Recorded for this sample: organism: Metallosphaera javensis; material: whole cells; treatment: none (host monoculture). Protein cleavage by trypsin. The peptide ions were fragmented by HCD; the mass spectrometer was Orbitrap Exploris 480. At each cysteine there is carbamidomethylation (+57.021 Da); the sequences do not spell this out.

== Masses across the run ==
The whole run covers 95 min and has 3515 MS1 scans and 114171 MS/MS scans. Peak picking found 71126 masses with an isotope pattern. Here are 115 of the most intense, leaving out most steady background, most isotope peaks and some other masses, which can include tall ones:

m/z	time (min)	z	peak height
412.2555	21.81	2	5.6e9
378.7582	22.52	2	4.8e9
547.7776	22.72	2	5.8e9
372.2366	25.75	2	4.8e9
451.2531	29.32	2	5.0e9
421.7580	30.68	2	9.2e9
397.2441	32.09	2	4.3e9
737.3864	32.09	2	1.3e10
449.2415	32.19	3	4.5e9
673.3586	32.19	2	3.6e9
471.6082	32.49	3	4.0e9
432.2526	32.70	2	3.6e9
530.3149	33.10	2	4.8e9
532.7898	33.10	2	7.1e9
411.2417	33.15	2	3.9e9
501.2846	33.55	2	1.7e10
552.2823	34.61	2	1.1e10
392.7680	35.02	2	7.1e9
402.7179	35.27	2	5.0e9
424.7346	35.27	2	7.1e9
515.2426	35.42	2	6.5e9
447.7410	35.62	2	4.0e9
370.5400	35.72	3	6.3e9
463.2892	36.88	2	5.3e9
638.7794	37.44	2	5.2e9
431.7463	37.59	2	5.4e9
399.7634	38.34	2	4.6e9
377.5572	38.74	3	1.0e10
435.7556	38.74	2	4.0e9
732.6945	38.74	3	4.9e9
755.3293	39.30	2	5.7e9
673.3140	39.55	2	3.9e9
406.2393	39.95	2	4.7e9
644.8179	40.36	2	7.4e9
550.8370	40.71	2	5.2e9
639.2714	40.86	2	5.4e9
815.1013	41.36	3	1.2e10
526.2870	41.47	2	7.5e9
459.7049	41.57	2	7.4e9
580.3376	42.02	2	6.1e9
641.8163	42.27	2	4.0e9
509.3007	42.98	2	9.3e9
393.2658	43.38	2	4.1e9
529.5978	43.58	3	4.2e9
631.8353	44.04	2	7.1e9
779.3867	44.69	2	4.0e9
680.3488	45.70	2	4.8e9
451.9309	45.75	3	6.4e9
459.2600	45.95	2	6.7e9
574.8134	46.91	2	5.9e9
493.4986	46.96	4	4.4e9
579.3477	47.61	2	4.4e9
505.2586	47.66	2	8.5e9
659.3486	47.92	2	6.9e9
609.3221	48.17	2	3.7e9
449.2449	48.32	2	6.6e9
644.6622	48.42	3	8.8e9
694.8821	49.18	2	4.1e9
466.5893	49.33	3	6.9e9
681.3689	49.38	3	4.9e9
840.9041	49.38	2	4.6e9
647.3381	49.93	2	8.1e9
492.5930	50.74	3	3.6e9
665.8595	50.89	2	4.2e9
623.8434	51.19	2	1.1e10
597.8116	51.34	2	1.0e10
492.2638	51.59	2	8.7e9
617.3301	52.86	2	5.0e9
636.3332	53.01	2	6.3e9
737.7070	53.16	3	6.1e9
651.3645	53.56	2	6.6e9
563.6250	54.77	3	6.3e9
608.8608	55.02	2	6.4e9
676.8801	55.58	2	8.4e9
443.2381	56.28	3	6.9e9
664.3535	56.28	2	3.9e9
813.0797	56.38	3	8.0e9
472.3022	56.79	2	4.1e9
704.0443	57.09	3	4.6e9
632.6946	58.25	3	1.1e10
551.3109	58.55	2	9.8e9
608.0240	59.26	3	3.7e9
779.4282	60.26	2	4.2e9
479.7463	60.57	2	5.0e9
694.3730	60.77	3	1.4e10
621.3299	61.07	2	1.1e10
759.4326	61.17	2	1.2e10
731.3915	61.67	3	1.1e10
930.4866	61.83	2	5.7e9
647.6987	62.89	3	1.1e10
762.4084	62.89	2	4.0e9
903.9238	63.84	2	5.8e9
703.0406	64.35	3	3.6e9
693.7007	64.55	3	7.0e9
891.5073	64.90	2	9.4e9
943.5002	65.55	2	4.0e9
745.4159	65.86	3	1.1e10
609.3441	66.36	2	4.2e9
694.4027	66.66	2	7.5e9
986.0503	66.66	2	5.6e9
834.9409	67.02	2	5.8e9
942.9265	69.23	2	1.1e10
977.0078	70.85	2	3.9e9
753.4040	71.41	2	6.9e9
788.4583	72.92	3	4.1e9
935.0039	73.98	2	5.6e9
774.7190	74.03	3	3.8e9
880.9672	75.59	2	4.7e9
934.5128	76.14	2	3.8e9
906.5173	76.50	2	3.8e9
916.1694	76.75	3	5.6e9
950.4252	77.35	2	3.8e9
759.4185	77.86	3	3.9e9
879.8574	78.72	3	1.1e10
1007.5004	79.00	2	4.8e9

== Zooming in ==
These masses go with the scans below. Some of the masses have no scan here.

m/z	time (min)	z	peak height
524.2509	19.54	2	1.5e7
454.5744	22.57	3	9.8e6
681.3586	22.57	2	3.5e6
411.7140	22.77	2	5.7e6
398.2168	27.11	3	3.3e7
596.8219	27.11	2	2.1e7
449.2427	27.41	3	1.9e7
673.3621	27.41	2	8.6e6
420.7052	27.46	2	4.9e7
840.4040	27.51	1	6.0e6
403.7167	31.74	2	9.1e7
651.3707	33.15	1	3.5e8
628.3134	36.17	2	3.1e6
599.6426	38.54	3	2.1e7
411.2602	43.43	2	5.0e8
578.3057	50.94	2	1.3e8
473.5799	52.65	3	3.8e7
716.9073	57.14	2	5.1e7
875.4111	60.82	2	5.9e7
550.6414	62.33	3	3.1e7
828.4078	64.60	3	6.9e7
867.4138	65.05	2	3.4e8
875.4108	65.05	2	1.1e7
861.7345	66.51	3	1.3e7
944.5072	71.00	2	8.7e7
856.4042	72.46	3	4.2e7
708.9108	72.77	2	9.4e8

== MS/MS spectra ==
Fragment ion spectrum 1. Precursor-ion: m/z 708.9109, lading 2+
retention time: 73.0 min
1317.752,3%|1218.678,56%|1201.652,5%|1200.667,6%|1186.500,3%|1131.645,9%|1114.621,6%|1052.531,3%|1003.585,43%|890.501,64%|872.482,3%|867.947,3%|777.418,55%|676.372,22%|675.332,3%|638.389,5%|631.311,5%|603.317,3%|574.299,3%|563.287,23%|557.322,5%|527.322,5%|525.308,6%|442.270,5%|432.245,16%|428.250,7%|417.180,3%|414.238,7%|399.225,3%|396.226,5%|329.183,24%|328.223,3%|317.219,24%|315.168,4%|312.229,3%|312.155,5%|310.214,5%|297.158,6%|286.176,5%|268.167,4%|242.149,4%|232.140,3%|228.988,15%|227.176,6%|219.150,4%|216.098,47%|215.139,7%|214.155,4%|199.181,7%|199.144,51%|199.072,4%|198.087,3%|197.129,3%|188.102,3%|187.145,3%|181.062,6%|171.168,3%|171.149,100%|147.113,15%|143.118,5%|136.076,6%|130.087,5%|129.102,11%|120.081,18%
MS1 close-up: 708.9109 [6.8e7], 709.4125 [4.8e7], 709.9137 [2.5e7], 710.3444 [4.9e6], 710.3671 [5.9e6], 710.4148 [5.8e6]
Matched peaks:
| m/z | ion |
|---|---|
| 147.113 | y1+ +K |
| 317.219 | y3+ +GI |
| 432.245 | y4+ +D |
| 563.287 | y5+ +M |
| 676.372 | y6+ +L |
| 777.418 | y7+ +T |
| 890.501 | y8+ +L |
| 1003.585 | y9+ +L |
| 1131.645 | y10+ +Q |
| 1218.678 | y11+ +S |
| 1317.752 | y12+ +V |
| 199.144 | b2+ +VV |
| 286.176 | b3+ +S |
| 414.238 | b4+ +Q |
| 527.322 | b5+ +L |
| 129.102 | y1-H2O+ |
| 130.087 | y1-NH3+ |
| 1114.621 | y10-NH3+ |
| 557.322 | y10-H2O++ |
| 1200.667 | y11-H2O+ |
| 1201.652 | y11-NH3+ |
| 268.167 | b3-H2O+ |
| 396.226 | b4-H2O+ |
| 171.149 | a2+ |
| 187.145 | LT-CO internal |
| 188.102 | SQ-CO internal |
| 197.129 | LT-H2O internal |
| 198.087 | SQ-H2O internal |
| 199.181 | LL-CO internal |
| 214.155 | QL-CO internal |
| 215.139 | LT internal |
| 216.098 | SQ internal |
| 227.176 | LL internal |
| 242.149 | QL internal |
| 297.158 | VSQ-H2O internal |
| 310.214 | LLT-H2O internal |
| 315.168 | VSQ internal |
| 328.223 | LLT internal |
| 329.183 | SQL internal |
| 417.180 | LMDG internal |
| 428.250 | VSQL internal |
| 442.270 | SQLL internal |
Sequences that fit:
* VVSQLLTLMDGIK (prob. 0.99)

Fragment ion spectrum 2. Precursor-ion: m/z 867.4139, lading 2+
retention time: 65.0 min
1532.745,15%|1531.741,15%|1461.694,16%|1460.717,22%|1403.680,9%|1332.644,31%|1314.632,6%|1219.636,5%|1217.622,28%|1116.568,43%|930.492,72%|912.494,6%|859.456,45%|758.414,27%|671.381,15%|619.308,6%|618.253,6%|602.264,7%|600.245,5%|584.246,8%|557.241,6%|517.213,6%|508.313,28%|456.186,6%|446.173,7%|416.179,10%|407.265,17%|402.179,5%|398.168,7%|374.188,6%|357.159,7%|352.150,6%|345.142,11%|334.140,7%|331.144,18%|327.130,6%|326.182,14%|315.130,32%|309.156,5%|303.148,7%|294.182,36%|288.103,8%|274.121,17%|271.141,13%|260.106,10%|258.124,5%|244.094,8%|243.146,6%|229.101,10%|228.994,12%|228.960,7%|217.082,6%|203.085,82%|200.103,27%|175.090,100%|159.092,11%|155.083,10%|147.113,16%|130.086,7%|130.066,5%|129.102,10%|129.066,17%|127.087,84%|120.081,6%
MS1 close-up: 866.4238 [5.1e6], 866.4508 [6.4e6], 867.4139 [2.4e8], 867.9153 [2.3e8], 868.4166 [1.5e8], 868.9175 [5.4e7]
Matched peaks:
| m/z | ion |
|---|---|
| 147.113 | y1+ +K |
| 294.182 | y2+ +F |
| 407.265 | y3+ +L |
| 508.313 | y4+ +T |
| 671.381 | y5+ +Y |
| 758.414 | y6+ +S |
| 859.456 | y7+ +T |
| 930.492 | y8+ +A |
| 1116.568 | y9+ +W |
| 1217.622 | y10+ +T |
| 1332.644 | y11+ +D |
| 1403.680 | y12+ +A |
| 1460.717 | y13+ +G |
| 1531.741 | y14+ +A |
| 203.085 | b2+ +AM |
| 274.121 | b3+ +A |
| 331.144 | b4+ +G |
| 402.179 | b5+ +A |
| 517.213 | b6+ +D |
| 618.253 | b7+ +T |
| 129.102 | y1-H2O+ |
| 130.086 | y1-NH3+ |
| 912.494 | y8-H2O+ |
| 1314.632 | y11-H2O+ |
| 600.245 | b7-H2O+ |
| 175.090 | a2+ |
| 303.148 | a4+ |
| 374.188 | a5+ |
| 129.066 | AG internal |
| 200.103 | AGA internal |
| 217.082 | DT internal |
| 244.094 | GAD internal |
| 258.124 | WA internal |
| 260.106 | MAG internal |
| 315.130 | AGAD internal |
| 334.140 | TSY-H2O internal |
| 345.142 | GADT internal |
| 352.150 | TSY internal |
| 120.081 | F immonium |
| 159.092 | W immonium |
| 1532.745 | y14+ 13C |
Sequences that fit:
* AMAGADTWATSYTLFK (prob. 0.99)

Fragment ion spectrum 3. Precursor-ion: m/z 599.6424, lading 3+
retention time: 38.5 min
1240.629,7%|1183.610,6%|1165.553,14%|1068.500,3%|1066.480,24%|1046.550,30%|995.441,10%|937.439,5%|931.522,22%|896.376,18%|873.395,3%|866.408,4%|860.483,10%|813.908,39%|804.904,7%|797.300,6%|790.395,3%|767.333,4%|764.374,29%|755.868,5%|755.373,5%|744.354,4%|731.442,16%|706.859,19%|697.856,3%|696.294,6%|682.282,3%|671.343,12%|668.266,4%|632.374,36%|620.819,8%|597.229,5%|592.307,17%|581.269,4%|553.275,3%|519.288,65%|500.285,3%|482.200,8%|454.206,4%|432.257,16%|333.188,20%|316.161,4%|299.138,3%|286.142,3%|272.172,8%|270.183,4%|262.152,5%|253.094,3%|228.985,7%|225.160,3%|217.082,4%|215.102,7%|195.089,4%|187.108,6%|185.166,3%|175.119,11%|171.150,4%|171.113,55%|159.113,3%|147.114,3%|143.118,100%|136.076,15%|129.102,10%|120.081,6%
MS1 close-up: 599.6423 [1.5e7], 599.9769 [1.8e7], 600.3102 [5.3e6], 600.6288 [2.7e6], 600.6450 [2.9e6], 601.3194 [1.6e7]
Matched peaks:
| m/z | ion |
|---|---|
| 175.119 | y1+ +R |
| 262.152 | y2+ +S |
| 333.188 | y3+ +A |
| 432.257 | y4+ +V |
| 519.288 | y5+ +S |
| 632.374 | y6+ +I |
| 731.442 | y7+ +V |
| 860.483 | y8+ +E |
| 931.522 | y9+ +A |
| 1046.550 | y10+ +D |
| 1183.610 | y11+ +H |
| 592.307 | y11++ |
| 1240.629 | y12+ +G |
| 620.819 | y12++ |
| 671.343 | y13++ +T |
| 706.859 | y14++ +A |
| 764.374 | y15++ +D |
| 813.908 | y16++ +V |
| 171.113 | b2+ +AV |
| 270.183 | b3+ +V |
| 866.408 | b9+ |
| 937.439 | b10+ +A |
| 1066.480 | b11+ +E |
| 1165.553 | b12+ +V |
| 316.161 | y3-NH3+ |
| 697.856 | y14-H2O++ |
| 755.373 | y15-H2O++ |
| 755.868 | y15-NH3++ |
| 804.904 | y16-H2O++ |
| 143.118 | a2+ |
| 159.113 | SV-CO internal |
| 187.108 | SV internal |
| 195.089 | GH internal |
| 215.102 | VD internal |
| 253.094 | HD internal |
| 286.142 | VDA internal |
Sequences that fit:
* AVVDATGHDAEVISVASR (prob. 0.99)

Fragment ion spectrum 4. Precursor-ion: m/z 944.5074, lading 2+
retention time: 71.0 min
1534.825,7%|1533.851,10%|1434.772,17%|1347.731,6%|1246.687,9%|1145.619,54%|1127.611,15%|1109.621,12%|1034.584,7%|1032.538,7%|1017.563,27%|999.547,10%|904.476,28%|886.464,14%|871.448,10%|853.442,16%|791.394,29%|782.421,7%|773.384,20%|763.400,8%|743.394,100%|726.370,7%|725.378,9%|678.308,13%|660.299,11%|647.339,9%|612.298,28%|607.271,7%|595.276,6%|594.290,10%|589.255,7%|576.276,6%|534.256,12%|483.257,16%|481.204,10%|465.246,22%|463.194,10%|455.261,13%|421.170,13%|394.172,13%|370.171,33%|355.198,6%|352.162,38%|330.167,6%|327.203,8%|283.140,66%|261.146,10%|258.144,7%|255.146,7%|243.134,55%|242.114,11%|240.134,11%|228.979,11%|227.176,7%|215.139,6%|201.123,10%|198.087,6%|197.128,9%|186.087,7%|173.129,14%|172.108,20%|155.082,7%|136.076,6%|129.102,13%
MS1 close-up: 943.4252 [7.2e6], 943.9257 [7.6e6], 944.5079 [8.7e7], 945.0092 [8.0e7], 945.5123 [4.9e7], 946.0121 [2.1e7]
Matched peaks: no ion series assigned
Sequences that fit: unidentified

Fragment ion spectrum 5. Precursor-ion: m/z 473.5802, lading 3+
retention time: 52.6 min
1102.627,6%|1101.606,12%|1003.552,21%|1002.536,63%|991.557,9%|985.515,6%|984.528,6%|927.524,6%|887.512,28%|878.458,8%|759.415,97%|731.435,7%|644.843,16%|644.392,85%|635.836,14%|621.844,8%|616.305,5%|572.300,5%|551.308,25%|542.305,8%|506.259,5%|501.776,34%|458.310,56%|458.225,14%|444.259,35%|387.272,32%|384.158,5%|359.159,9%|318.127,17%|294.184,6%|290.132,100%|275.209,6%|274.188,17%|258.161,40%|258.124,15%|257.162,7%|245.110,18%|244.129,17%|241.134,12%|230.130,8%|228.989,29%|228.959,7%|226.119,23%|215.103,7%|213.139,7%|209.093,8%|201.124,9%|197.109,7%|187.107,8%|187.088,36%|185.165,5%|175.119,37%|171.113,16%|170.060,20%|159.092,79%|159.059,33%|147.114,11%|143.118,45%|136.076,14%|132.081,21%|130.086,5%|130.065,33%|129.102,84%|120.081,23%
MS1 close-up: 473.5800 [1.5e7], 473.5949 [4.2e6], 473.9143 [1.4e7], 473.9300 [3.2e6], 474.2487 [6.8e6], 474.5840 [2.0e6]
Matched peaks:
| m/z | ion |
|---|---|
| 175.119 | y1+ +R |
| 274.188 | y2+ +V |
| 387.272 | y3+ +L |
| 458.310 | y4+ +A |
| 644.392 | y5+ +W |
| 759.415 | y6+ +D |
| 887.512 | y7+ +K |
| 444.259 | y7++ |
| 1002.536 | y8+ +D |
| 501.776 | y8++ |
| 1101.606 | y9+ +V |
| 551.308 | y9++ |
| 318.127 | b2+ +MW |
| 257.162 | y2-NH3+ |
| 984.528 | y8-H2O+ |
| 985.515 | y8-NH3+ |
| 542.305 | y9-H2O++ |
| 635.836 | y10-NH3++ |
| 290.132 | a2+ |
| 187.107 | VD-CO internal |
| 215.103 | VD internal |
| 230.130 | WA-CO internal |
| 244.129 | DK internal |
| 258.124 | WA internal |
| 359.159 | DKD internal |
| 458.225 | VDKD internal |
| 159.092 | W immonium |
Sequences that fit:
* MWVDKDWALVR (prob. 0.99)

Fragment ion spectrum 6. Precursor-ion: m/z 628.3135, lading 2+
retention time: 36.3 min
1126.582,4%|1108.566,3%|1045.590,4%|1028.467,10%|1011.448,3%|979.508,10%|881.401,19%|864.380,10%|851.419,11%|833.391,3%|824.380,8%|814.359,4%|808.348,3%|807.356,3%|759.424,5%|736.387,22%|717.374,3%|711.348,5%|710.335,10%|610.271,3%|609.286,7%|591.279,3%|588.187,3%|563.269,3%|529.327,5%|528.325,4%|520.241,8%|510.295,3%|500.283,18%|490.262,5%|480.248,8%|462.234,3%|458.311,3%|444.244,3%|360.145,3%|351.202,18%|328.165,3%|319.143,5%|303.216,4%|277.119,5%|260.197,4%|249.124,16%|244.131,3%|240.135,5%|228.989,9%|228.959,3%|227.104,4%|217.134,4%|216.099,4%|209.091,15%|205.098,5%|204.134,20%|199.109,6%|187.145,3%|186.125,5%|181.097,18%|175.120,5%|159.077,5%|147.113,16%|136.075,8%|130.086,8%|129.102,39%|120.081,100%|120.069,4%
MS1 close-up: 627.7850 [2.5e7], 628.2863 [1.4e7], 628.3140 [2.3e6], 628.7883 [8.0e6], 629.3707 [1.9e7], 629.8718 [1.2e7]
Matched peaks:
| m/z | ion |
|---|---|
| 147.113 | y1+ +K |
| 260.197 | y2+ +L |
| 510.295 | y4+ +SY |
| 736.387 | y6+ +PE |
| 851.419 | y7+ +D |
| 979.508 | y8+ +K |
| 490.262 | y8++ |
| 1108.566 | y9+ +E |
| 277.119 | b2+ +FE |
| 520.241 | b4+ +KD |
| 129.102 | y1-H2O+ |
| 130.086 | y1-NH3+ |
| 833.391 | y7-H2O+ |
| 249.124 | a2+ |
| 120.081 | F immonium |
| 136.075 | Y immonium |
Sequences that fit:
* FEKDPESYLK (prob. 0.99)

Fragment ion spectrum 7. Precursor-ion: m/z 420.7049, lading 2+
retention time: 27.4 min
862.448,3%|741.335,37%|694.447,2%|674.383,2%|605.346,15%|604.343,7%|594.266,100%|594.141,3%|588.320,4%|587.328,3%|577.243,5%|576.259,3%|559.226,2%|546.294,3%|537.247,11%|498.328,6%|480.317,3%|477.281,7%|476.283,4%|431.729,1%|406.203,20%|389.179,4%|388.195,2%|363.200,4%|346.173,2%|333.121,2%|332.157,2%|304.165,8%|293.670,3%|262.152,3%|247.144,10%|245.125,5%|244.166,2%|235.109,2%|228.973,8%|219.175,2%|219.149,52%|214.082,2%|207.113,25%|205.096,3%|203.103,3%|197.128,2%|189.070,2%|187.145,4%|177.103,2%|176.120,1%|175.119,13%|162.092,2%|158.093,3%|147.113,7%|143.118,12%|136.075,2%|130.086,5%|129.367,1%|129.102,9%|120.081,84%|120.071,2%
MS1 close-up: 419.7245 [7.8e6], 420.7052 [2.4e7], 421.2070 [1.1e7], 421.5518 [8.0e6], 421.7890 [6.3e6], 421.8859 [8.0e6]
Matched peaks:
| m/z | ion |
|---|---|
| 175.119 | y1+ +R |
| 262.152 | y2+ +S |
| 406.203 | y4+ +GS |
| 537.247 | y5+ +M |
| 594.266 | y6+ +G |
| 741.335 | y7+ +F |
| 247.144 | b2+ +VF |
| 304.165 | b3+ +G |
| 158.093 | y1-NH3+ |
| 245.125 | y2-NH3+ |
| 332.157 | y3-NH3+ |
| 388.195 | y4-H2O+ |
| 389.179 | y4-NH3+ |
| 576.259 | y6-H2O+ |
| 577.243 | y6-NH3+ |
| 219.149 | a2+ |
| 177.103 | FG-CO internal |
| 189.070 | GM internal |
| 205.096 | FG internal |
| 333.121 | GMGS internal |
| 120.081 | F immonium |
Sequences that fit:
* VFGMGSSR (prob. 0.99)

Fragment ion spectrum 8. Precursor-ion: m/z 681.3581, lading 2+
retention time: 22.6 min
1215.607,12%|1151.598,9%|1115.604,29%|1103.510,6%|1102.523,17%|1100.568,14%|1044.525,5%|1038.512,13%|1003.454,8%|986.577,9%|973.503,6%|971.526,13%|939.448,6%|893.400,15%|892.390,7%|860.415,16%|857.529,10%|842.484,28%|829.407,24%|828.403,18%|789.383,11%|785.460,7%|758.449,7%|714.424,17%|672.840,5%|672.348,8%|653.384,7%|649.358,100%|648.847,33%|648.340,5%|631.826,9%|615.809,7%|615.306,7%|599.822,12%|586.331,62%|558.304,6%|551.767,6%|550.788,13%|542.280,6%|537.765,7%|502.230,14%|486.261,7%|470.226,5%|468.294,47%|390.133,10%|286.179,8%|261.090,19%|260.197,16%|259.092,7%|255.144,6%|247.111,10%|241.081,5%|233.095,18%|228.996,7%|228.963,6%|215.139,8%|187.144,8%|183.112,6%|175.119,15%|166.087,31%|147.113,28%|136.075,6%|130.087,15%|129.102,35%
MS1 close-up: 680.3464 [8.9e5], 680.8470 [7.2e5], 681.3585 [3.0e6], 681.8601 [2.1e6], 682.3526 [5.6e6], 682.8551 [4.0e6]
Matched peaks:
| m/z | ion |
|---|---|
| 147.113 | y1+ +K |
| 260.197 | y2+ +L |
| 758.449 | y6+ |
| 857.529 | y7+ +V |
| 986.577 | y8+ +E |
| 1115.604 | y9+ +E |
| 558.304 | y9++ |
| 631.826 | y10++ +M[Oxidation] |
| 247.111 | b2+ +VM[Oxidation] |
| 1003.454 | b8+ |
| 502.230 | b8++ |
| 1102.523 | b9+ +V |
| 551.767 | b9++ |
| 1215.607 | b10+ +L |
| 129.102 | y1-H2O+ |
| 130.087 | y1-NH3+ |
| 183.112 | b2-CH4SO+ |
| 649.358 | parent-CH4SO++ |
| 672.348 | parent-H2O++ |
| 672.840 | parent-NH3++ |
Sequences that fit:
* VM[Oxidation]EEVNREVLK (prob. 0.99)

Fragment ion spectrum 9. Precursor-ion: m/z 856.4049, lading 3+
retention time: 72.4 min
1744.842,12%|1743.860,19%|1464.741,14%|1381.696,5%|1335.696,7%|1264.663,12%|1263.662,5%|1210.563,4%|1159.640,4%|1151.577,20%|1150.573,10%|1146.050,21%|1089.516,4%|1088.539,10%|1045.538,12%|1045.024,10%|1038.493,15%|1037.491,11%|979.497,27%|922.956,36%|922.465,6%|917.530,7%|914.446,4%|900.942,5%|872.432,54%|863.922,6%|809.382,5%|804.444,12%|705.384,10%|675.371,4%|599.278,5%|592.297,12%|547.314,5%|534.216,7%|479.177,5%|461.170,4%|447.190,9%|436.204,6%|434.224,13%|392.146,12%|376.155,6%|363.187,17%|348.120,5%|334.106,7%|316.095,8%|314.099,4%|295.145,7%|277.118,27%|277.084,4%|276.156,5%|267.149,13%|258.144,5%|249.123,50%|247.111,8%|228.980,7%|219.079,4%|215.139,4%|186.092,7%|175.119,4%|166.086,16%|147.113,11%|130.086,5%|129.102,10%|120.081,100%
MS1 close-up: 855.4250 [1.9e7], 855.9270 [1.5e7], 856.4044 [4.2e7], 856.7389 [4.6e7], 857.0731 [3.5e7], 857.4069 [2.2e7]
Matched peaks:
| m/z | ion |
|---|---|
| 147.113 | y1+ +K |
| 276.156 | y2+ +E |
| 363.187 | y3+ +S |
| 434.224 | y4+ +A |
| 547.314 | y5+ +L |
| 675.371 | y6+ +Q |
| 1743.860 | y14+ |
| 872.432 | y14++ |
| 922.956 | y15++ +T |
| 979.497 | y16++ +L |
| 1045.024 | y17++ +M |
| 1088.539 | y18++ +S |
| 1146.050 | y19++ +D |
| 1210.563 | y20++ +E |
| 277.118 | b2+ +FE |
| 392.146 | b3+ +D |
| 479.177 | b4+ +S |
| 129.102 | y1-H2O+ |
| 130.086 | y1-NH3+ |
| 258.144 | y2-H2O+ |
| 863.922 | y14-NH3++ |
| 914.446 | y15-NH3++ |
| 461.170 | b4-H2O+ |
| 249.123 | a2+ |
| 215.139 | LT internal |
| 219.079 | SM internal |
| 316.095 | DSM-H2O internal |
| 334.106 | DSM internal |
| 120.081 | F immonium |
Sequences that fit:
* FEDSMLTPEEIERWEQLASEK (prob. 0.99)
Probable second peptide in the scan: VM[Oxidation]EALLDLEETQFR [z=2] - y1+ 175.119, b2+ 247.111, b3+ 376.155, b4+ 447.190, y6+ 809.382, y7+ 922.465, y8+ 1037.491, y9+ 1150.573, y10+ 1263.662

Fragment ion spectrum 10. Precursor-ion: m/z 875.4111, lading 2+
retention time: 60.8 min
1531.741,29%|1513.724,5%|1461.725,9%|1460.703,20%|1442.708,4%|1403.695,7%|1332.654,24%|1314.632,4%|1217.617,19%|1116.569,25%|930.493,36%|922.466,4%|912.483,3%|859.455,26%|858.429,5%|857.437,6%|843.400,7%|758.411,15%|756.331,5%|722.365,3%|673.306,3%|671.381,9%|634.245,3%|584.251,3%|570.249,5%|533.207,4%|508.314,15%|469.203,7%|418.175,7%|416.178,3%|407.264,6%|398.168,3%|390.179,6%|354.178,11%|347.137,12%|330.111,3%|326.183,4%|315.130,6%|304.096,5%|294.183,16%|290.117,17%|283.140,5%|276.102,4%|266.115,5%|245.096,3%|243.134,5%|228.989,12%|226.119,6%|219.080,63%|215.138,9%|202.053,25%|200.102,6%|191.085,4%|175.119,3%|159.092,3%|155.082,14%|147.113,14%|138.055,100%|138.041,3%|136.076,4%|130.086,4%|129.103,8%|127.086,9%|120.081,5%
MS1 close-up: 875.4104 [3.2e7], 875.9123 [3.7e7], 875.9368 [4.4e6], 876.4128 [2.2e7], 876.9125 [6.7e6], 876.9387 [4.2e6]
Compared with scan 2, this peptide measures about 15.99 Da heavier. The peaks in common include scan 2's y7+, y8+, y9+, y10+, y11+, y12+, y13+ and y14+. Shifted by that mass: scan 2's b2+ to 219.080, b3+ to 290.117, b4+ to 347.137, b5+ to 418.175, b6+ to 533.207.
Matched peaks:
| m/z | ion |
|---|---|
| 147.113 | y1+ +K |
| 294.183 | y2+ +F |
| 407.264 | y3+ +L |
| 508.314 | y4+ +T |
| 671.381 | y5+ +Y |
| 758.411 | y6+ +S |
| 859.455 | y7+ +T |
| 930.493 | y8+ +A |
| 1116.569 | y9+ +W |
| 1217.617 | y10+ +T |
| 1332.654 | y11+ +D |
| 1403.695 | y12+ +A |
| 1460.703 | y13+ +G |
| 1531.741 | y14+ +A |
| 219.080 | b2+ +AM[Oxidation] |
| 290.117 | b3+ +A |
| 347.137 | b4+ +G |
| 418.175 | b5+ +A |
| 533.207 | b6+ +D |
| 634.245 | b7+ +T |
| 129.103 | y1-H2O+ |
| 130.086 | y1-NH3+ |
| 912.483 | y8-H2O+ |
| 1314.632 | y11-H2O+ |
| 1442.708 | y13-H2O+ |
| 1513.724 | y14-H2O+ |
| 155.082 | b2-CH4SO+ |
| 226.119 | b3-CH4SO+ |
| 283.140 | b4-CH4SO+ |
| 354.178 | b5-CH4SO+ |
| 469.203 | b6-CH4SO+ |
| 570.249 | b7-CH4SO+ |
| 756.331 | b8-CH4SO+ |
| 191.085 | a2+ |
| 390.179 | a5+ |
| 200.102 | AGA internal |
| 215.138 | TL internal |
| 276.102 | M[Oxidation]AG internal |
| 315.130 | AGAD internal |
| 120.081 | F immonium |
| 136.076 | Y immonium |
| 159.092 | W immonium |
Sequences that fit:
* AM[Oxidation]AGADTWATSYTLFK (prob. 0.99)

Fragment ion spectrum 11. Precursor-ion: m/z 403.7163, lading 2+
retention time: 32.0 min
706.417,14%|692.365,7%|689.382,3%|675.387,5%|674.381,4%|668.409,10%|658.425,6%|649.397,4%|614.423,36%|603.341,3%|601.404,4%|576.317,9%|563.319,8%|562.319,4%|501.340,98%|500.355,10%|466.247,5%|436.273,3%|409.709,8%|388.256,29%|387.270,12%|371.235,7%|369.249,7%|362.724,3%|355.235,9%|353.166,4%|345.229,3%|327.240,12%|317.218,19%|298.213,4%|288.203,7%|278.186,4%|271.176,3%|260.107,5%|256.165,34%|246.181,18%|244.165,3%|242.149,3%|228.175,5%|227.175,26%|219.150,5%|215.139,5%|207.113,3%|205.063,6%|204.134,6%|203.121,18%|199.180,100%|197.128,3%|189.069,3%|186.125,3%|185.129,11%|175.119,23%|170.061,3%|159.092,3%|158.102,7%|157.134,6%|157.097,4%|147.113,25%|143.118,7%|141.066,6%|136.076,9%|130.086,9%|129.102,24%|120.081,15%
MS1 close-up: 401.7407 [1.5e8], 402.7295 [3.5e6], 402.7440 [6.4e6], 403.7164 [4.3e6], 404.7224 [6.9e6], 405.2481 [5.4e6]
Matched peaks:
| m/z | ion |
|---|---|
| 147.113 | y1+ +K |
| 204.134 | y2+ +G |
| 317.218 | y3+ +L |
| 388.256 | y4+ +A |
| 576.317 | y6+ +GM |
| 675.387 | y7+ +V |
| 129.102 | y1-H2O+ |
| 130.086 | y1-NH3+ |
| 186.125 | y2-H2O+ |
| 203.121 | a2+ |
Sequences that fit:
* MVGMALGK (prob. 0.95)

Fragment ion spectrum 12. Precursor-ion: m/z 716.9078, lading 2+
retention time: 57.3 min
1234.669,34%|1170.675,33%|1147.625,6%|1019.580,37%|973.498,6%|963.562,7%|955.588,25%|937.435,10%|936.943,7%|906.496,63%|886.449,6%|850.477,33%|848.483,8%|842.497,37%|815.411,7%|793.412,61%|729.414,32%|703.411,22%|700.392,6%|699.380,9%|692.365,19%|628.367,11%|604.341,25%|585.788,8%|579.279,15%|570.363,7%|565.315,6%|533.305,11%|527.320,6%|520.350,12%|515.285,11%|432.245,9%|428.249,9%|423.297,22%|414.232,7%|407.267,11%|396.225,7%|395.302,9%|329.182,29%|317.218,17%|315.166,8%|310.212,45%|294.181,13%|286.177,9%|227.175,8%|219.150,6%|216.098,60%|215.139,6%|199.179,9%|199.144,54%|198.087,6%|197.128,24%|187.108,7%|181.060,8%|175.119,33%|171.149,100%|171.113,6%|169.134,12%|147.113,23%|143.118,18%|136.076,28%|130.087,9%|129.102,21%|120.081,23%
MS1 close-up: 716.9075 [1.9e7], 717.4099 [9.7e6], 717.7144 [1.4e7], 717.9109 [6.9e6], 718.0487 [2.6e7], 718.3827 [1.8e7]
Compared with scan 1, the neutral mass is about 15.99 Da heavier. Shared peaks include scan 1's b2+, b3+, b4+, b5+, y1+, y3+ and y4+. Moved by the same mass: scan 1's y5+ to 579.279, y6+ to 692.365, y7+ to 793.412, y8+ to 906.496, y9+ to 1019.580.
Matched peaks:
| m/z | ion |
|---|---|
| 147.113 | y1+ +K |
| 317.218 | y3+ +GI |
| 432.245 | y4+ +D |
| 579.279 | y5+ +M[Oxidation] |
| 692.365 | y6+ +L |
| 793.412 | y7+ +T |
| 906.496 | y8+ +L |
| 1019.580 | y9+ +L |
| 1234.669 | y11+ +SQ |
| 199.144 | b2+ +VV |
| 286.177 | b3+ +S |
| 414.232 | b4+ +Q |
| 527.320 | b5+ +L |
| 129.102 | y1-H2O+ |
| 130.087 | y1-NH3+ |
| 515.285 | y5-CH4SO+ |
| 628.367 | y6-CH4SO+ |
| 729.414 | y7-CH4SO+ |
| 842.497 | y8-CH4SO+ |
| 955.588 | y9-CH4SO+ |
| 565.315 | y10-H2O++ |
| 1170.675 | y11-CH4SO+ |
| 396.225 | b4-H2O+ |
| 171.149 | a2+ |
| 315.166 | VSQ internal |
| 329.182 | SQL internal |
| 428.249 | VSQL internal |
Sequences that fit:
* VVSQLLTLM[Oxidation]DGIK (prob. 0.99)

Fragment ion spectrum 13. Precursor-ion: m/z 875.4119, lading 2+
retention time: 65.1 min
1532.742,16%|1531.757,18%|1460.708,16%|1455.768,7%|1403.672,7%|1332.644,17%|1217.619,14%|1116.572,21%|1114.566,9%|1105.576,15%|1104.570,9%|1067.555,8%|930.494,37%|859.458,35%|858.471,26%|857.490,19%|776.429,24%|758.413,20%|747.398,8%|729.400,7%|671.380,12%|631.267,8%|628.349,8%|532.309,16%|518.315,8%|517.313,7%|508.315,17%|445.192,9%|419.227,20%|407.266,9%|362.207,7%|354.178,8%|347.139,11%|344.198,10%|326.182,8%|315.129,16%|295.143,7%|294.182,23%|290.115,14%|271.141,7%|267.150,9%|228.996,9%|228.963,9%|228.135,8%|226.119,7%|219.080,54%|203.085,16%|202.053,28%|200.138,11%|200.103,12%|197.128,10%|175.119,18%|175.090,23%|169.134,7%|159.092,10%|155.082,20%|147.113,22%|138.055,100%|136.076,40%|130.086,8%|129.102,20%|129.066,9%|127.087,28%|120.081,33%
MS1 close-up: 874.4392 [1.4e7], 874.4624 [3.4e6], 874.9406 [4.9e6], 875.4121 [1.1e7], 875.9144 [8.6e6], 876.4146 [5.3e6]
The same precursor as scan 10, but 4 min later. Recurring here: that scan's y7+, y8+, y9+, y10+, y11+, y12+, y13+ and y14+.
Matched peaks:
| m/z | ion |
|---|---|
| 147.113 | y1+ +K |
| 294.182 | y2+ +F |
| 407.266 | y3+ +L |
| 508.315 | y4+ +T |
| 671.380 | y5+ +Y |
| 758.413 | y6+ +S |
| 859.458 | y7+ +T |
| 930.494 | y8+ +A |
| 1116.572 | y9+ +W |
| 1217.619 | y10+ +T |
| 1332.644 | y11+ +D |
| 1403.672 | y12+ +A |
| 1460.708 | y13+ +G |
| 1531.757 | y14+ +A |
| 219.080 | b2+ +AM[Oxidation] |
| 290.115 | b3+ +A |
| 347.139 | b4+ +G |
| 129.102 | y1-H2O+ |
| 130.086 | y1-NH3+ |
| 155.082 | b2-CH4SO+ |
| 226.119 | b3-CH4SO+ |
| 354.178 | b5-CH4SO+ |
| 129.066 | AG internal |
| 200.103 | AGA internal |
| 315.129 | AGAD internal |
| 344.198 | TLF-H2O internal |
| 362.207 | TLF internal |
| 120.081 | F immonium |
| 136.076 | Y immonium |
| 159.092 | W immonium |
Sequences that fit:
* AM[Oxidation]AGADTWATSYTLFK (prob. 0.99)

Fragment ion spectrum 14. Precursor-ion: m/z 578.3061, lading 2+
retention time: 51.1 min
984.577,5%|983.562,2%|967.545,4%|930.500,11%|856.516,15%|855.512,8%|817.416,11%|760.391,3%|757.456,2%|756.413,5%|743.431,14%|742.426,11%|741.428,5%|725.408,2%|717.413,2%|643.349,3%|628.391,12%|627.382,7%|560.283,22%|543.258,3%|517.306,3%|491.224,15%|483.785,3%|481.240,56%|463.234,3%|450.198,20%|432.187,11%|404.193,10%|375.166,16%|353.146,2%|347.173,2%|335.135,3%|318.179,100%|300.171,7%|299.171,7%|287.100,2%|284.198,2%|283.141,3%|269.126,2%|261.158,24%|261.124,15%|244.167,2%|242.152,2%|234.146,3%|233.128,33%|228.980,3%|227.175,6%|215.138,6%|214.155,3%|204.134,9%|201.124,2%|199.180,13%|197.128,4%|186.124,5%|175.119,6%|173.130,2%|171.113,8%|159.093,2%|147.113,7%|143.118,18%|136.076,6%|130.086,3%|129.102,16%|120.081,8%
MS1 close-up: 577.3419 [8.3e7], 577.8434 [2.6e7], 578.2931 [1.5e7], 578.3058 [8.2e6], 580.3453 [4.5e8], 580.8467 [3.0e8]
Matched peaks:
| m/z | ion |
|---|---|
| 147.113 | y1+ +K |
| 234.146 | y2+ +S |
| 643.349 | y5+ +FYV |
| 983.562 | y8+ +NII |
| 287.100 | b3+ +GDN |
| 129.102 | y1-H2O+ |
| 130.086 | y1-NH3+ |
| 120.081 | F immonium |
| 136.076 | Y immonium |
Sequences that fit:
* GDNIIFYVSK (prob. 0.90)

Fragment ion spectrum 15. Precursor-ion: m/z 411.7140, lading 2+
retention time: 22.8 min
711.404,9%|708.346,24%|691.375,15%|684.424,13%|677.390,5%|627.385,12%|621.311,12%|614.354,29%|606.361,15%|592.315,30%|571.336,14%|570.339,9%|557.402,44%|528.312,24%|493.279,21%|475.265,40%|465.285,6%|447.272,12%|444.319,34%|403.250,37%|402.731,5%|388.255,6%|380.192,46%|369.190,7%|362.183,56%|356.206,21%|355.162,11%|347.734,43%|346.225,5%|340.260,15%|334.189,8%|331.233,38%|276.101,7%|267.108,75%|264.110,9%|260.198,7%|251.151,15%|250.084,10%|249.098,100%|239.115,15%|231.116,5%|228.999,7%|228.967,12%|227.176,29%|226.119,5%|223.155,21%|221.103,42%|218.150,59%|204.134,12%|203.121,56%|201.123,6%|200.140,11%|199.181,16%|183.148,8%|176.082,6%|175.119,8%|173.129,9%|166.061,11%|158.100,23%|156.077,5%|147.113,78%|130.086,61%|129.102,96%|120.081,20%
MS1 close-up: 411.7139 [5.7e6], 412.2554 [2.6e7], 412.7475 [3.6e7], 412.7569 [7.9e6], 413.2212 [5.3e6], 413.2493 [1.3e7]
Relative to scan 11, the neutral mass is about 16.00 Da heavier. Shared peaks include scan 11's y1+, y2+ and y4+. Moved by the same mass: scan 11's y6+ to 592.315, y7+ to 691.375.
Matched peaks:
| m/z | ion |
|---|---|
| 147.113 | y1+ +K |
| 204.134 | y2+ +G |
| 388.255 | y4+ +AL |
| 592.315 | y6+ +GM[Oxidation] |
| 691.375 | y7+ +V |
| 231.116 | b2+ +MV |
| 129.102 | y1-H2O+ |
| 130.086 | y1-NH3+ |
| 528.312 | y6-CH4SO+ |
| 627.385 | y7-CH4SO+ |
| 203.121 | a2+ |
Sequences that fit:
* MVGM[Oxidation]ALGK (prob. 0.80)
Probable second peptide in the scan: EHIILAK [z=2] - y2+ 218.150, b2+ 267.108, y3+ 331.233, b3+ 380.192, y4+ 444.319, b4+ 493.279, y5+ 557.402, b5+ 606.361

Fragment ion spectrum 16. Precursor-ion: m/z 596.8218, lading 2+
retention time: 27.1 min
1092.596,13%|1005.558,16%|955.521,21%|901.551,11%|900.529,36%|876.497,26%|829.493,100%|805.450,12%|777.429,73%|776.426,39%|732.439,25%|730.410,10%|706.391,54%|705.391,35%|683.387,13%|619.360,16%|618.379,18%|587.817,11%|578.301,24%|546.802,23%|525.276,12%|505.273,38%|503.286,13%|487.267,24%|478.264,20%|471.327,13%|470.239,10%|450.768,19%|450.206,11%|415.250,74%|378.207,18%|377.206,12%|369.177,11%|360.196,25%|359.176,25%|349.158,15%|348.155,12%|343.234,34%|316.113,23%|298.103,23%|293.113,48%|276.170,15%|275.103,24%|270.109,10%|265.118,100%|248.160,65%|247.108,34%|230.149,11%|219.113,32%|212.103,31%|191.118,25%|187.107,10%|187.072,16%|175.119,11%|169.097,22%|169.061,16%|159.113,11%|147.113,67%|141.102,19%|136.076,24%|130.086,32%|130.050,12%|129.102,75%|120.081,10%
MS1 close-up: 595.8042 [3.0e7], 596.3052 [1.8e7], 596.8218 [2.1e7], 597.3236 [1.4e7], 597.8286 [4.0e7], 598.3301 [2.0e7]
Matched peaks:
| m/z | ion |
|---|---|
| 147.113 | y1+ +K |
| 343.234 | y3+ +PV |
| 471.327 | y4+ +K |
| 732.439 | y6+ +NF |
| 829.493 | y7+ +P |
| 415.250 | y7++ |
| 900.529 | y8+ +A |
| 450.768 | y8++ |
| 293.113 | b2+ +EY |
| 129.102 | y1-H2O+ |
| 130.086 | y1-NH3+ |
| 275.103 | b2-H2O+ |
| 265.118 | a2+ |
| 587.817 | parent-H2O++ |
| 487.267 | PNFK internal |
| 683.387 | PNFKPV internal |
| 120.081 | F immonium |
| 136.076 | Y immonium |
Sequences that fit:
* EYAPNFKPVK (prob. 0.99)

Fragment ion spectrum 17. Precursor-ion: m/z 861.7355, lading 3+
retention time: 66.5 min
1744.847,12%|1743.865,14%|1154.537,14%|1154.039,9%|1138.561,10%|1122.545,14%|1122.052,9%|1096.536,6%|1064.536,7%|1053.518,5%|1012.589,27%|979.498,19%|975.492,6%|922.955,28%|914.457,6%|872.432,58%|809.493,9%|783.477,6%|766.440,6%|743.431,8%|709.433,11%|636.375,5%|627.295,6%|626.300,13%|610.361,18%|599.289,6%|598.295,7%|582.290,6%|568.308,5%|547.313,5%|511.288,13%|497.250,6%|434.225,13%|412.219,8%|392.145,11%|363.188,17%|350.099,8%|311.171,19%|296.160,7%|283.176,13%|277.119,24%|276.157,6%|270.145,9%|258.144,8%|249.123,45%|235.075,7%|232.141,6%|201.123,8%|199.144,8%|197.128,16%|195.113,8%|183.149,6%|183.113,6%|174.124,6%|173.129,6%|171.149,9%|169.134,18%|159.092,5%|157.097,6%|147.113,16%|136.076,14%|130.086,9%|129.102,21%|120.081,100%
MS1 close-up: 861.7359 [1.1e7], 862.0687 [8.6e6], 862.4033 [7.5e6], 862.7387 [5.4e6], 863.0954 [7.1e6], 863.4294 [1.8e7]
Compared with scan 9, this peptide measures about 15.99 Da heavier. Shared peaks include that scan's y2+, y3+, y4+, y5+, y14+, y14++, y15++ and y16++. Moved by the same mass, divided by the ion's charge: that scan's y18++ to 1096.536, y19++ to 1154.039.
Matched peaks:
| m/z | ion |
|---|---|
| 147.113 | y1+ +K |
| 276.157 | y2+ +E |
| 363.188 | y3+ +S |
| 434.225 | y4+ +A |
| 547.313 | y5+ +L |
| 1743.865 | y14+ |
| 872.432 | y14++ |
| 922.955 | y15++ +T |
| 979.498 | y16++ +L |
| 1096.536 | y18++ +SM[Oxidation] |
| 1154.039 | y19++ +D |
| 277.119 | b2+ +FE |
| 392.145 | b3+ +D |
| 1154.537 | b19++ |
| 129.102 | y1-H2O+ |
| 130.086 | y1-NH3+ |
| 258.144 | y2-H2O+ |
| 1064.536 | y18-CH4SO++ |
| 1122.052 | y19-CH4SO++ |
| 249.123 | a2+ |
| 235.075 | SM[Oxidation] internal |
| 120.081 | F immonium |
| 159.092 | W immonium |
| 1122.545 | y19-CH4SO++ 13C |
Sequences that fit:
* FEDSM[Oxidation]LTPEEIERWEQLASEK (prob. 0.99)

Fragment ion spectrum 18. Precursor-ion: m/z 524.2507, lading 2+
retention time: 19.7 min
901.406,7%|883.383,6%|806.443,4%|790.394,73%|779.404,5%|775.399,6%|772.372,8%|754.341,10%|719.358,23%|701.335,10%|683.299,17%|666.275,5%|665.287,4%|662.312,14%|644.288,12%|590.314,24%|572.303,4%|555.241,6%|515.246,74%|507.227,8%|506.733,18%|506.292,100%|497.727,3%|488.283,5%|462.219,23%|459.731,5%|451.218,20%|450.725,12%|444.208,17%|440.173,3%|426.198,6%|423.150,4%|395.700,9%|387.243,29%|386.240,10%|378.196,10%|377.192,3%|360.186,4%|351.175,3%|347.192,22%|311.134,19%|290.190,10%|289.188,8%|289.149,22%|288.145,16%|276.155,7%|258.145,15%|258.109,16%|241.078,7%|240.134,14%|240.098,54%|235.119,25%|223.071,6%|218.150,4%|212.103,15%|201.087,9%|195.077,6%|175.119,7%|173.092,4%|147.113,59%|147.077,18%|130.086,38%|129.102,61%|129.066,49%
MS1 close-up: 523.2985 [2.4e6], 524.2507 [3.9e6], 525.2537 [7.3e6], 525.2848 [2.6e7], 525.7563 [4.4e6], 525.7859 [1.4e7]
Matched peaks:
| m/z | ion |
|---|---|
| 147.113 | y1+ +K |
| 276.155 | y2+ +E |
| 347.192 | y3+ +A |
| 462.219 | y4+ +D |
| 590.314 | y5+ +K |
| 719.358 | y6+ +E |
| 360.186 | y6++ |
| 790.394 | y7+ +A |
| 395.700 | y7++ |
| 459.731 | y8++ +Q |
| 258.109 | b2+ +EQ |
| 129.102 | y1-H2O+ |
| 130.086 | y1-NH3+ |
| 258.145 | y2-H2O+ |
| 444.208 | y4-H2O+ |
| 572.303 | y5-H2O+ |
| 351.175 | y6-H2O++ |
| 450.725 | y8-H2O++ |
| 451.218 | y8-NH3++ |
| 240.098 | b2-H2O+ |
| 311.134 | b3-H2O+ |
| 440.173 | b4-H2O+ |
| 683.299 | b6-H2O+ |
| 754.341 | b7-H2O+ |
| 883.383 | b8-H2O+ |
| 515.246 | parent-H2O++ |
| 173.092 | AE-CO internal |
| 201.087 | AE internal |
Sequences that fit:
* EQAEKDAEK (prob. 0.99)

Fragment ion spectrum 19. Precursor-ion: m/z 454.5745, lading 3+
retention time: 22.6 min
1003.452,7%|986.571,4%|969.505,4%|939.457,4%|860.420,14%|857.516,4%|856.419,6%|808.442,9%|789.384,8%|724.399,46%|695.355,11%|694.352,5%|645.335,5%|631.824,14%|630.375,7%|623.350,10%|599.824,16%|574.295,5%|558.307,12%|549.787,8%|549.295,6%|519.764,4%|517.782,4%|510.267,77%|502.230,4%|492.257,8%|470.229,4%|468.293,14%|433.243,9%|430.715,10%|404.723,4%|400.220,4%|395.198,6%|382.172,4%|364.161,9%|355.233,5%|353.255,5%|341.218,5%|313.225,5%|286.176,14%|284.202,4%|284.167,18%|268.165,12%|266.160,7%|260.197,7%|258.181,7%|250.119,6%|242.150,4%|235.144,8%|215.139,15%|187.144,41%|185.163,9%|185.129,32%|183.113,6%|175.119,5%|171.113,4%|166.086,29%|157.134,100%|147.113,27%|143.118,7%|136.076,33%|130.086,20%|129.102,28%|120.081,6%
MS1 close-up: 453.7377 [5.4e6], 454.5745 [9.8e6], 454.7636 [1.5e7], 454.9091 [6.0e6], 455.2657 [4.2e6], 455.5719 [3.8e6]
The same neutral mass as scan 8, in a different charge state and at about the same time. Recurring here: scan 8's b8+, b8++, y1+, y2+, y7+, y8+, y9++ and y10++.
Matched peaks:
| m/z | ion |
|---|---|
| 147.113 | y1+ +K |
| 260.197 | y2+ +L |
| 857.516 | y7+ |
| 986.571 | y8+ +E |
| 558.307 | y9++ +E |
| 631.824 | y10++ +M[Oxidation] |
| 1003.452 | b8+ |
| 502.230 | b8++ |
| 129.102 | y1-H2O+ |
| 130.086 | y1-NH3+ |
| 599.824 | y10-CH4SO++ |
| 183.113 | b2-CH4SO+ |
| 939.457 | b8-CH4SO+ |
| 433.243 | parent-CH4SO+++ |
Sequences that fit:
* VM[Oxidation]EEVNREVLK (prob. 0.90)

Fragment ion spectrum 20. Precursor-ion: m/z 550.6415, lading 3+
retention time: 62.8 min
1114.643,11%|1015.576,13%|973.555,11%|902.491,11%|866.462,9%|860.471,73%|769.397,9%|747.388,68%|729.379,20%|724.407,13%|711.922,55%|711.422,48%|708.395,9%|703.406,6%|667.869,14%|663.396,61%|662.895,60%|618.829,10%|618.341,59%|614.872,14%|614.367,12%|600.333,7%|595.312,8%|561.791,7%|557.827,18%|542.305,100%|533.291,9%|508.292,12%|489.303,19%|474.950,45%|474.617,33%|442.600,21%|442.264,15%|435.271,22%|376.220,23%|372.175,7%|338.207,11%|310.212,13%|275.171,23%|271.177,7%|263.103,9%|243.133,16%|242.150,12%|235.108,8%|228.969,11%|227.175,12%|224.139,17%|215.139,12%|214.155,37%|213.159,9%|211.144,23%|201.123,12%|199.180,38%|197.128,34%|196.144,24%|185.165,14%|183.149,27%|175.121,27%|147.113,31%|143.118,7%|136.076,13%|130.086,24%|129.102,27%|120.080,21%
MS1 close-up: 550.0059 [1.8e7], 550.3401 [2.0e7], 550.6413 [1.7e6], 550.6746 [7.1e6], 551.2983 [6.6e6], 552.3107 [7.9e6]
Matched peaks:
| m/z | ion |
|---|---|
| 147.113 | y1+ +K |
| 708.395 | y5+ |
| 561.791 | y9++ |
| 618.341 | y10++ +I |
| 667.869 | y11++ +V |
| 724.407 | y12++ +L |
| 129.102 | y1-H2O+ |
| 130.086 | y1-NH3+ |
| 136.076 | Y immonium |
Sequences that fit:
* TTLVIDDALRYVE[Methyl]K (prob. 0.15)
* TTLVIDDALR[Methyl]YVEK (prob. 0.15)
Too few site-determining ions to place the modification firmly.

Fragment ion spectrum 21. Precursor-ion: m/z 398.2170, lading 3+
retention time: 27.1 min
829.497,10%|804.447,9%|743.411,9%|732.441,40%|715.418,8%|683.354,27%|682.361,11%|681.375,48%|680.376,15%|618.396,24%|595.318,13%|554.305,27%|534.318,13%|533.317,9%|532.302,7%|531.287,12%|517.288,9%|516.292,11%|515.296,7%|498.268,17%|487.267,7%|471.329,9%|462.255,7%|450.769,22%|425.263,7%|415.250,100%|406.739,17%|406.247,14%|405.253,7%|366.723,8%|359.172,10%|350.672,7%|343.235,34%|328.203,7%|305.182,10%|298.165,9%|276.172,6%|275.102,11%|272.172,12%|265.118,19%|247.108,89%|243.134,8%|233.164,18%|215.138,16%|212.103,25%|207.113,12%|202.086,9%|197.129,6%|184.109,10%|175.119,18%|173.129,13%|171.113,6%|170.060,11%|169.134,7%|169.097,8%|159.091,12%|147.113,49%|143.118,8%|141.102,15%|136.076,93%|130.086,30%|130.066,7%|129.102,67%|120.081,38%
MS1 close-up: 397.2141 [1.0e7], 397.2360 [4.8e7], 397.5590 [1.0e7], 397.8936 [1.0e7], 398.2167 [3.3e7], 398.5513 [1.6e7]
Same neutral mass as scan 16, at another charge and at about the same time. Recurring here: that scan's y1+, y3+, y4+, y6+, y7+, y7++ and y8++.
Matched peaks:
| m/z | ion |
|---|---|
| 147.113 | y1+ +K |
| 343.235 | y3+ +PV |
| 471.329 | y4+ +K |
| 618.396 | y5+ +F |
| 732.441 | y6+ +N |
| 366.723 | y6++ |
| 829.497 | y7+ +P |
| 415.250 | y7++ |
| 450.769 | y8++ +A |
| 532.302 | y9++ +Y |
| 129.102 | y1-H2O+ |
| 130.086 | y1-NH3+ |
| 715.418 | y6-NH3+ |
| 406.739 | y7-NH3++ |
| 275.102 | b2-H2O+ |
| 265.118 | a2+ |
| 141.102 | AP-CO internal |
| 169.097 | AP internal |
| 169.134 | PV-CO internal |
| 184.109 | PN-CO internal |
| 197.129 | PV internal |
| 212.103 | PN internal |
| 276.172 | FK internal |
| 359.172 | PNF internal |
| 487.267 | PNFK internal |
| 120.081 | F immonium |
| 136.076 | Y immonium |
Sequences that fit:
* EYAPNFKPVK (prob. 0.99)

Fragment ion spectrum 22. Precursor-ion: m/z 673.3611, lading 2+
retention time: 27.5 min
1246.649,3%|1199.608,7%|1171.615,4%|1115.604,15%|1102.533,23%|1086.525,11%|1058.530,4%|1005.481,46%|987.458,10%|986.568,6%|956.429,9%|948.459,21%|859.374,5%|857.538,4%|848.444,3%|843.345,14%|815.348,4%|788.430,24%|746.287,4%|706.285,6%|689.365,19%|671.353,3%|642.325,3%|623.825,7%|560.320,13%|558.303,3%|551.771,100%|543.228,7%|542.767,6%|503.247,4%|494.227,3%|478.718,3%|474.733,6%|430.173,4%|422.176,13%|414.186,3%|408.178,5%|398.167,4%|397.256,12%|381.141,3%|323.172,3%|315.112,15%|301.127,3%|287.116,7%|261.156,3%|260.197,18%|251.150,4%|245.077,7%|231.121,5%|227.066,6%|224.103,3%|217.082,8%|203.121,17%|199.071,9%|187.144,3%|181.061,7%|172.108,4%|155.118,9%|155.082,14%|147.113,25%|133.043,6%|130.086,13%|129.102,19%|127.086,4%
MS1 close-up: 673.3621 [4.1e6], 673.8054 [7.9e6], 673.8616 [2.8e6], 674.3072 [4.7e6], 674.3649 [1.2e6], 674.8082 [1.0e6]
Compared with scan 8, this peptide measures about 15.99 Da lighter. Shared peaks include that scan's y1+, y2+, y8+, y9+ and y9++. Moved by the same mass, divided by the ion's charge: that scan's b8+ to 987.458, b8++ to 494.227, b9+ to 1086.525, b10+ to 1199.608, y10++ to 623.825.
Matched peaks:
| m/z | ion |
|---|---|
| 147.113 | y1+ +K |
| 260.197 | y2+ +L |
| 986.568 | y8+ |
| 1115.604 | y9+ +E |
| 558.303 | y9++ |
| 1246.649 | y10+ +M |
| 623.825 | y10++ |
| 987.458 | b8+ |
| 494.227 | b8++ |
| 1086.525 | b9+ +V |
| 1199.608 | b10+ +L |
| 129.102 | y1-H2O+ |
| 130.086 | y1-NH3+ |
| 203.121 | a2+ |
| 1058.530 | a9+ |
| 1171.615 | a10+ |
Sequences that fit:
* VMEEVNREVLK (prob. 0.99)

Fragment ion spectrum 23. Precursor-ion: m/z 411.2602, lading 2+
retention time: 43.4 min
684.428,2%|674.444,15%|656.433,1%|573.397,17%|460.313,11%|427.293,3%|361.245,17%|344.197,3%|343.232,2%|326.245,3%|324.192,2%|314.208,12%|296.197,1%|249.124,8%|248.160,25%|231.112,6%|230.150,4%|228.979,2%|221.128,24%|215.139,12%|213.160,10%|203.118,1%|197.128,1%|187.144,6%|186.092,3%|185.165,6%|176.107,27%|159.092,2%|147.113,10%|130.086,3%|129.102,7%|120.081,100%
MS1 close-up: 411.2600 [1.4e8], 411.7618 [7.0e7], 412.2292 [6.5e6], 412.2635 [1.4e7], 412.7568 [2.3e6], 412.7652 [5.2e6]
Matched peaks:
| m/z | ion |
|---|---|
| 147.113 | y1+ +K |
| 248.160 | y2+ +T |
| 361.245 | y3+ +I |
| 460.313 | y4+ +V |
| 573.397 | y5+ +L |
| 674.444 | y6+ +T |
| 249.124 | b2+ +FT |
| 129.102 | y1-H2O+ |
| 130.086 | y1-NH3+ |
| 230.150 | y2-H2O+ |
| 343.232 | y3-H2O+ |
| 656.433 | y6-H2O+ |
| 231.112 | b2-H2O+ |
| 344.197 | b3-H2O+ |
| 221.128 | a2+ |
| 185.165 | LV-CO internal |
| 187.144 | TL-CO internal |
| 197.128 | TL-H2O internal |
| 213.160 | LV internal |
| 215.139 | TL internal |
| 296.197 | TLV-H2O internal |
| 314.208 | TLV internal |
| 326.245 | LVI internal |
| 427.293 | TLVI internal |
| 120.081 | F immonium |
Sequences that fit:
* FTLVITK (prob. 0.98)

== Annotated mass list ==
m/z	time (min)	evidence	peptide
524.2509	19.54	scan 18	EQAEKDAEK
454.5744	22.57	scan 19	VM[Oxidation]EEVNREVLK
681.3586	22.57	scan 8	VM[Oxidation]EEVNREVLK
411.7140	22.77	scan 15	MVGM[Oxidation]ALGK (uncertain)
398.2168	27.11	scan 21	EYAPNFKPVK
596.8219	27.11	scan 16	EYAPNFKPVK
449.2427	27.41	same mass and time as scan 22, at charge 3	VMEEVNREVLK
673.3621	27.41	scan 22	VMEEVNREVLK
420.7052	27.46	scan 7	VFGMGSSR
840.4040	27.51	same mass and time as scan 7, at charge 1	VFGMGSSR
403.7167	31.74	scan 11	MVGMALGK
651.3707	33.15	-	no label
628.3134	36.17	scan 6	FEKDPESYLK
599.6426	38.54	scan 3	AVVDATGHDAEVISVASR
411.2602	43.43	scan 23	FTLVITK
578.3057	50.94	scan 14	GDNIIFYVSK
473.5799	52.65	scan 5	MWVDKDWALVR
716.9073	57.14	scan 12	VVSQLLTLM[Oxidation]DGIK
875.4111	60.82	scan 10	AM[Oxidation]AGADTWATSYTLFK
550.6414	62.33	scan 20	TTLVIDDALRYVE[Methyl]K (only a guess)
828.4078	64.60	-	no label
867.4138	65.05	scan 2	AMAGADTWATSYTLFK
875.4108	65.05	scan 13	AM[Oxidation]AGADTWATSYTLFK
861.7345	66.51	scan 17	FEDSM[Oxidation]LTPEEIERWEQLASEK
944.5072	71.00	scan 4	no label
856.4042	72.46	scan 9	FEDSMLTPEEIERWEQLASEK
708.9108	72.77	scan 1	VVSQLLTLMDGIK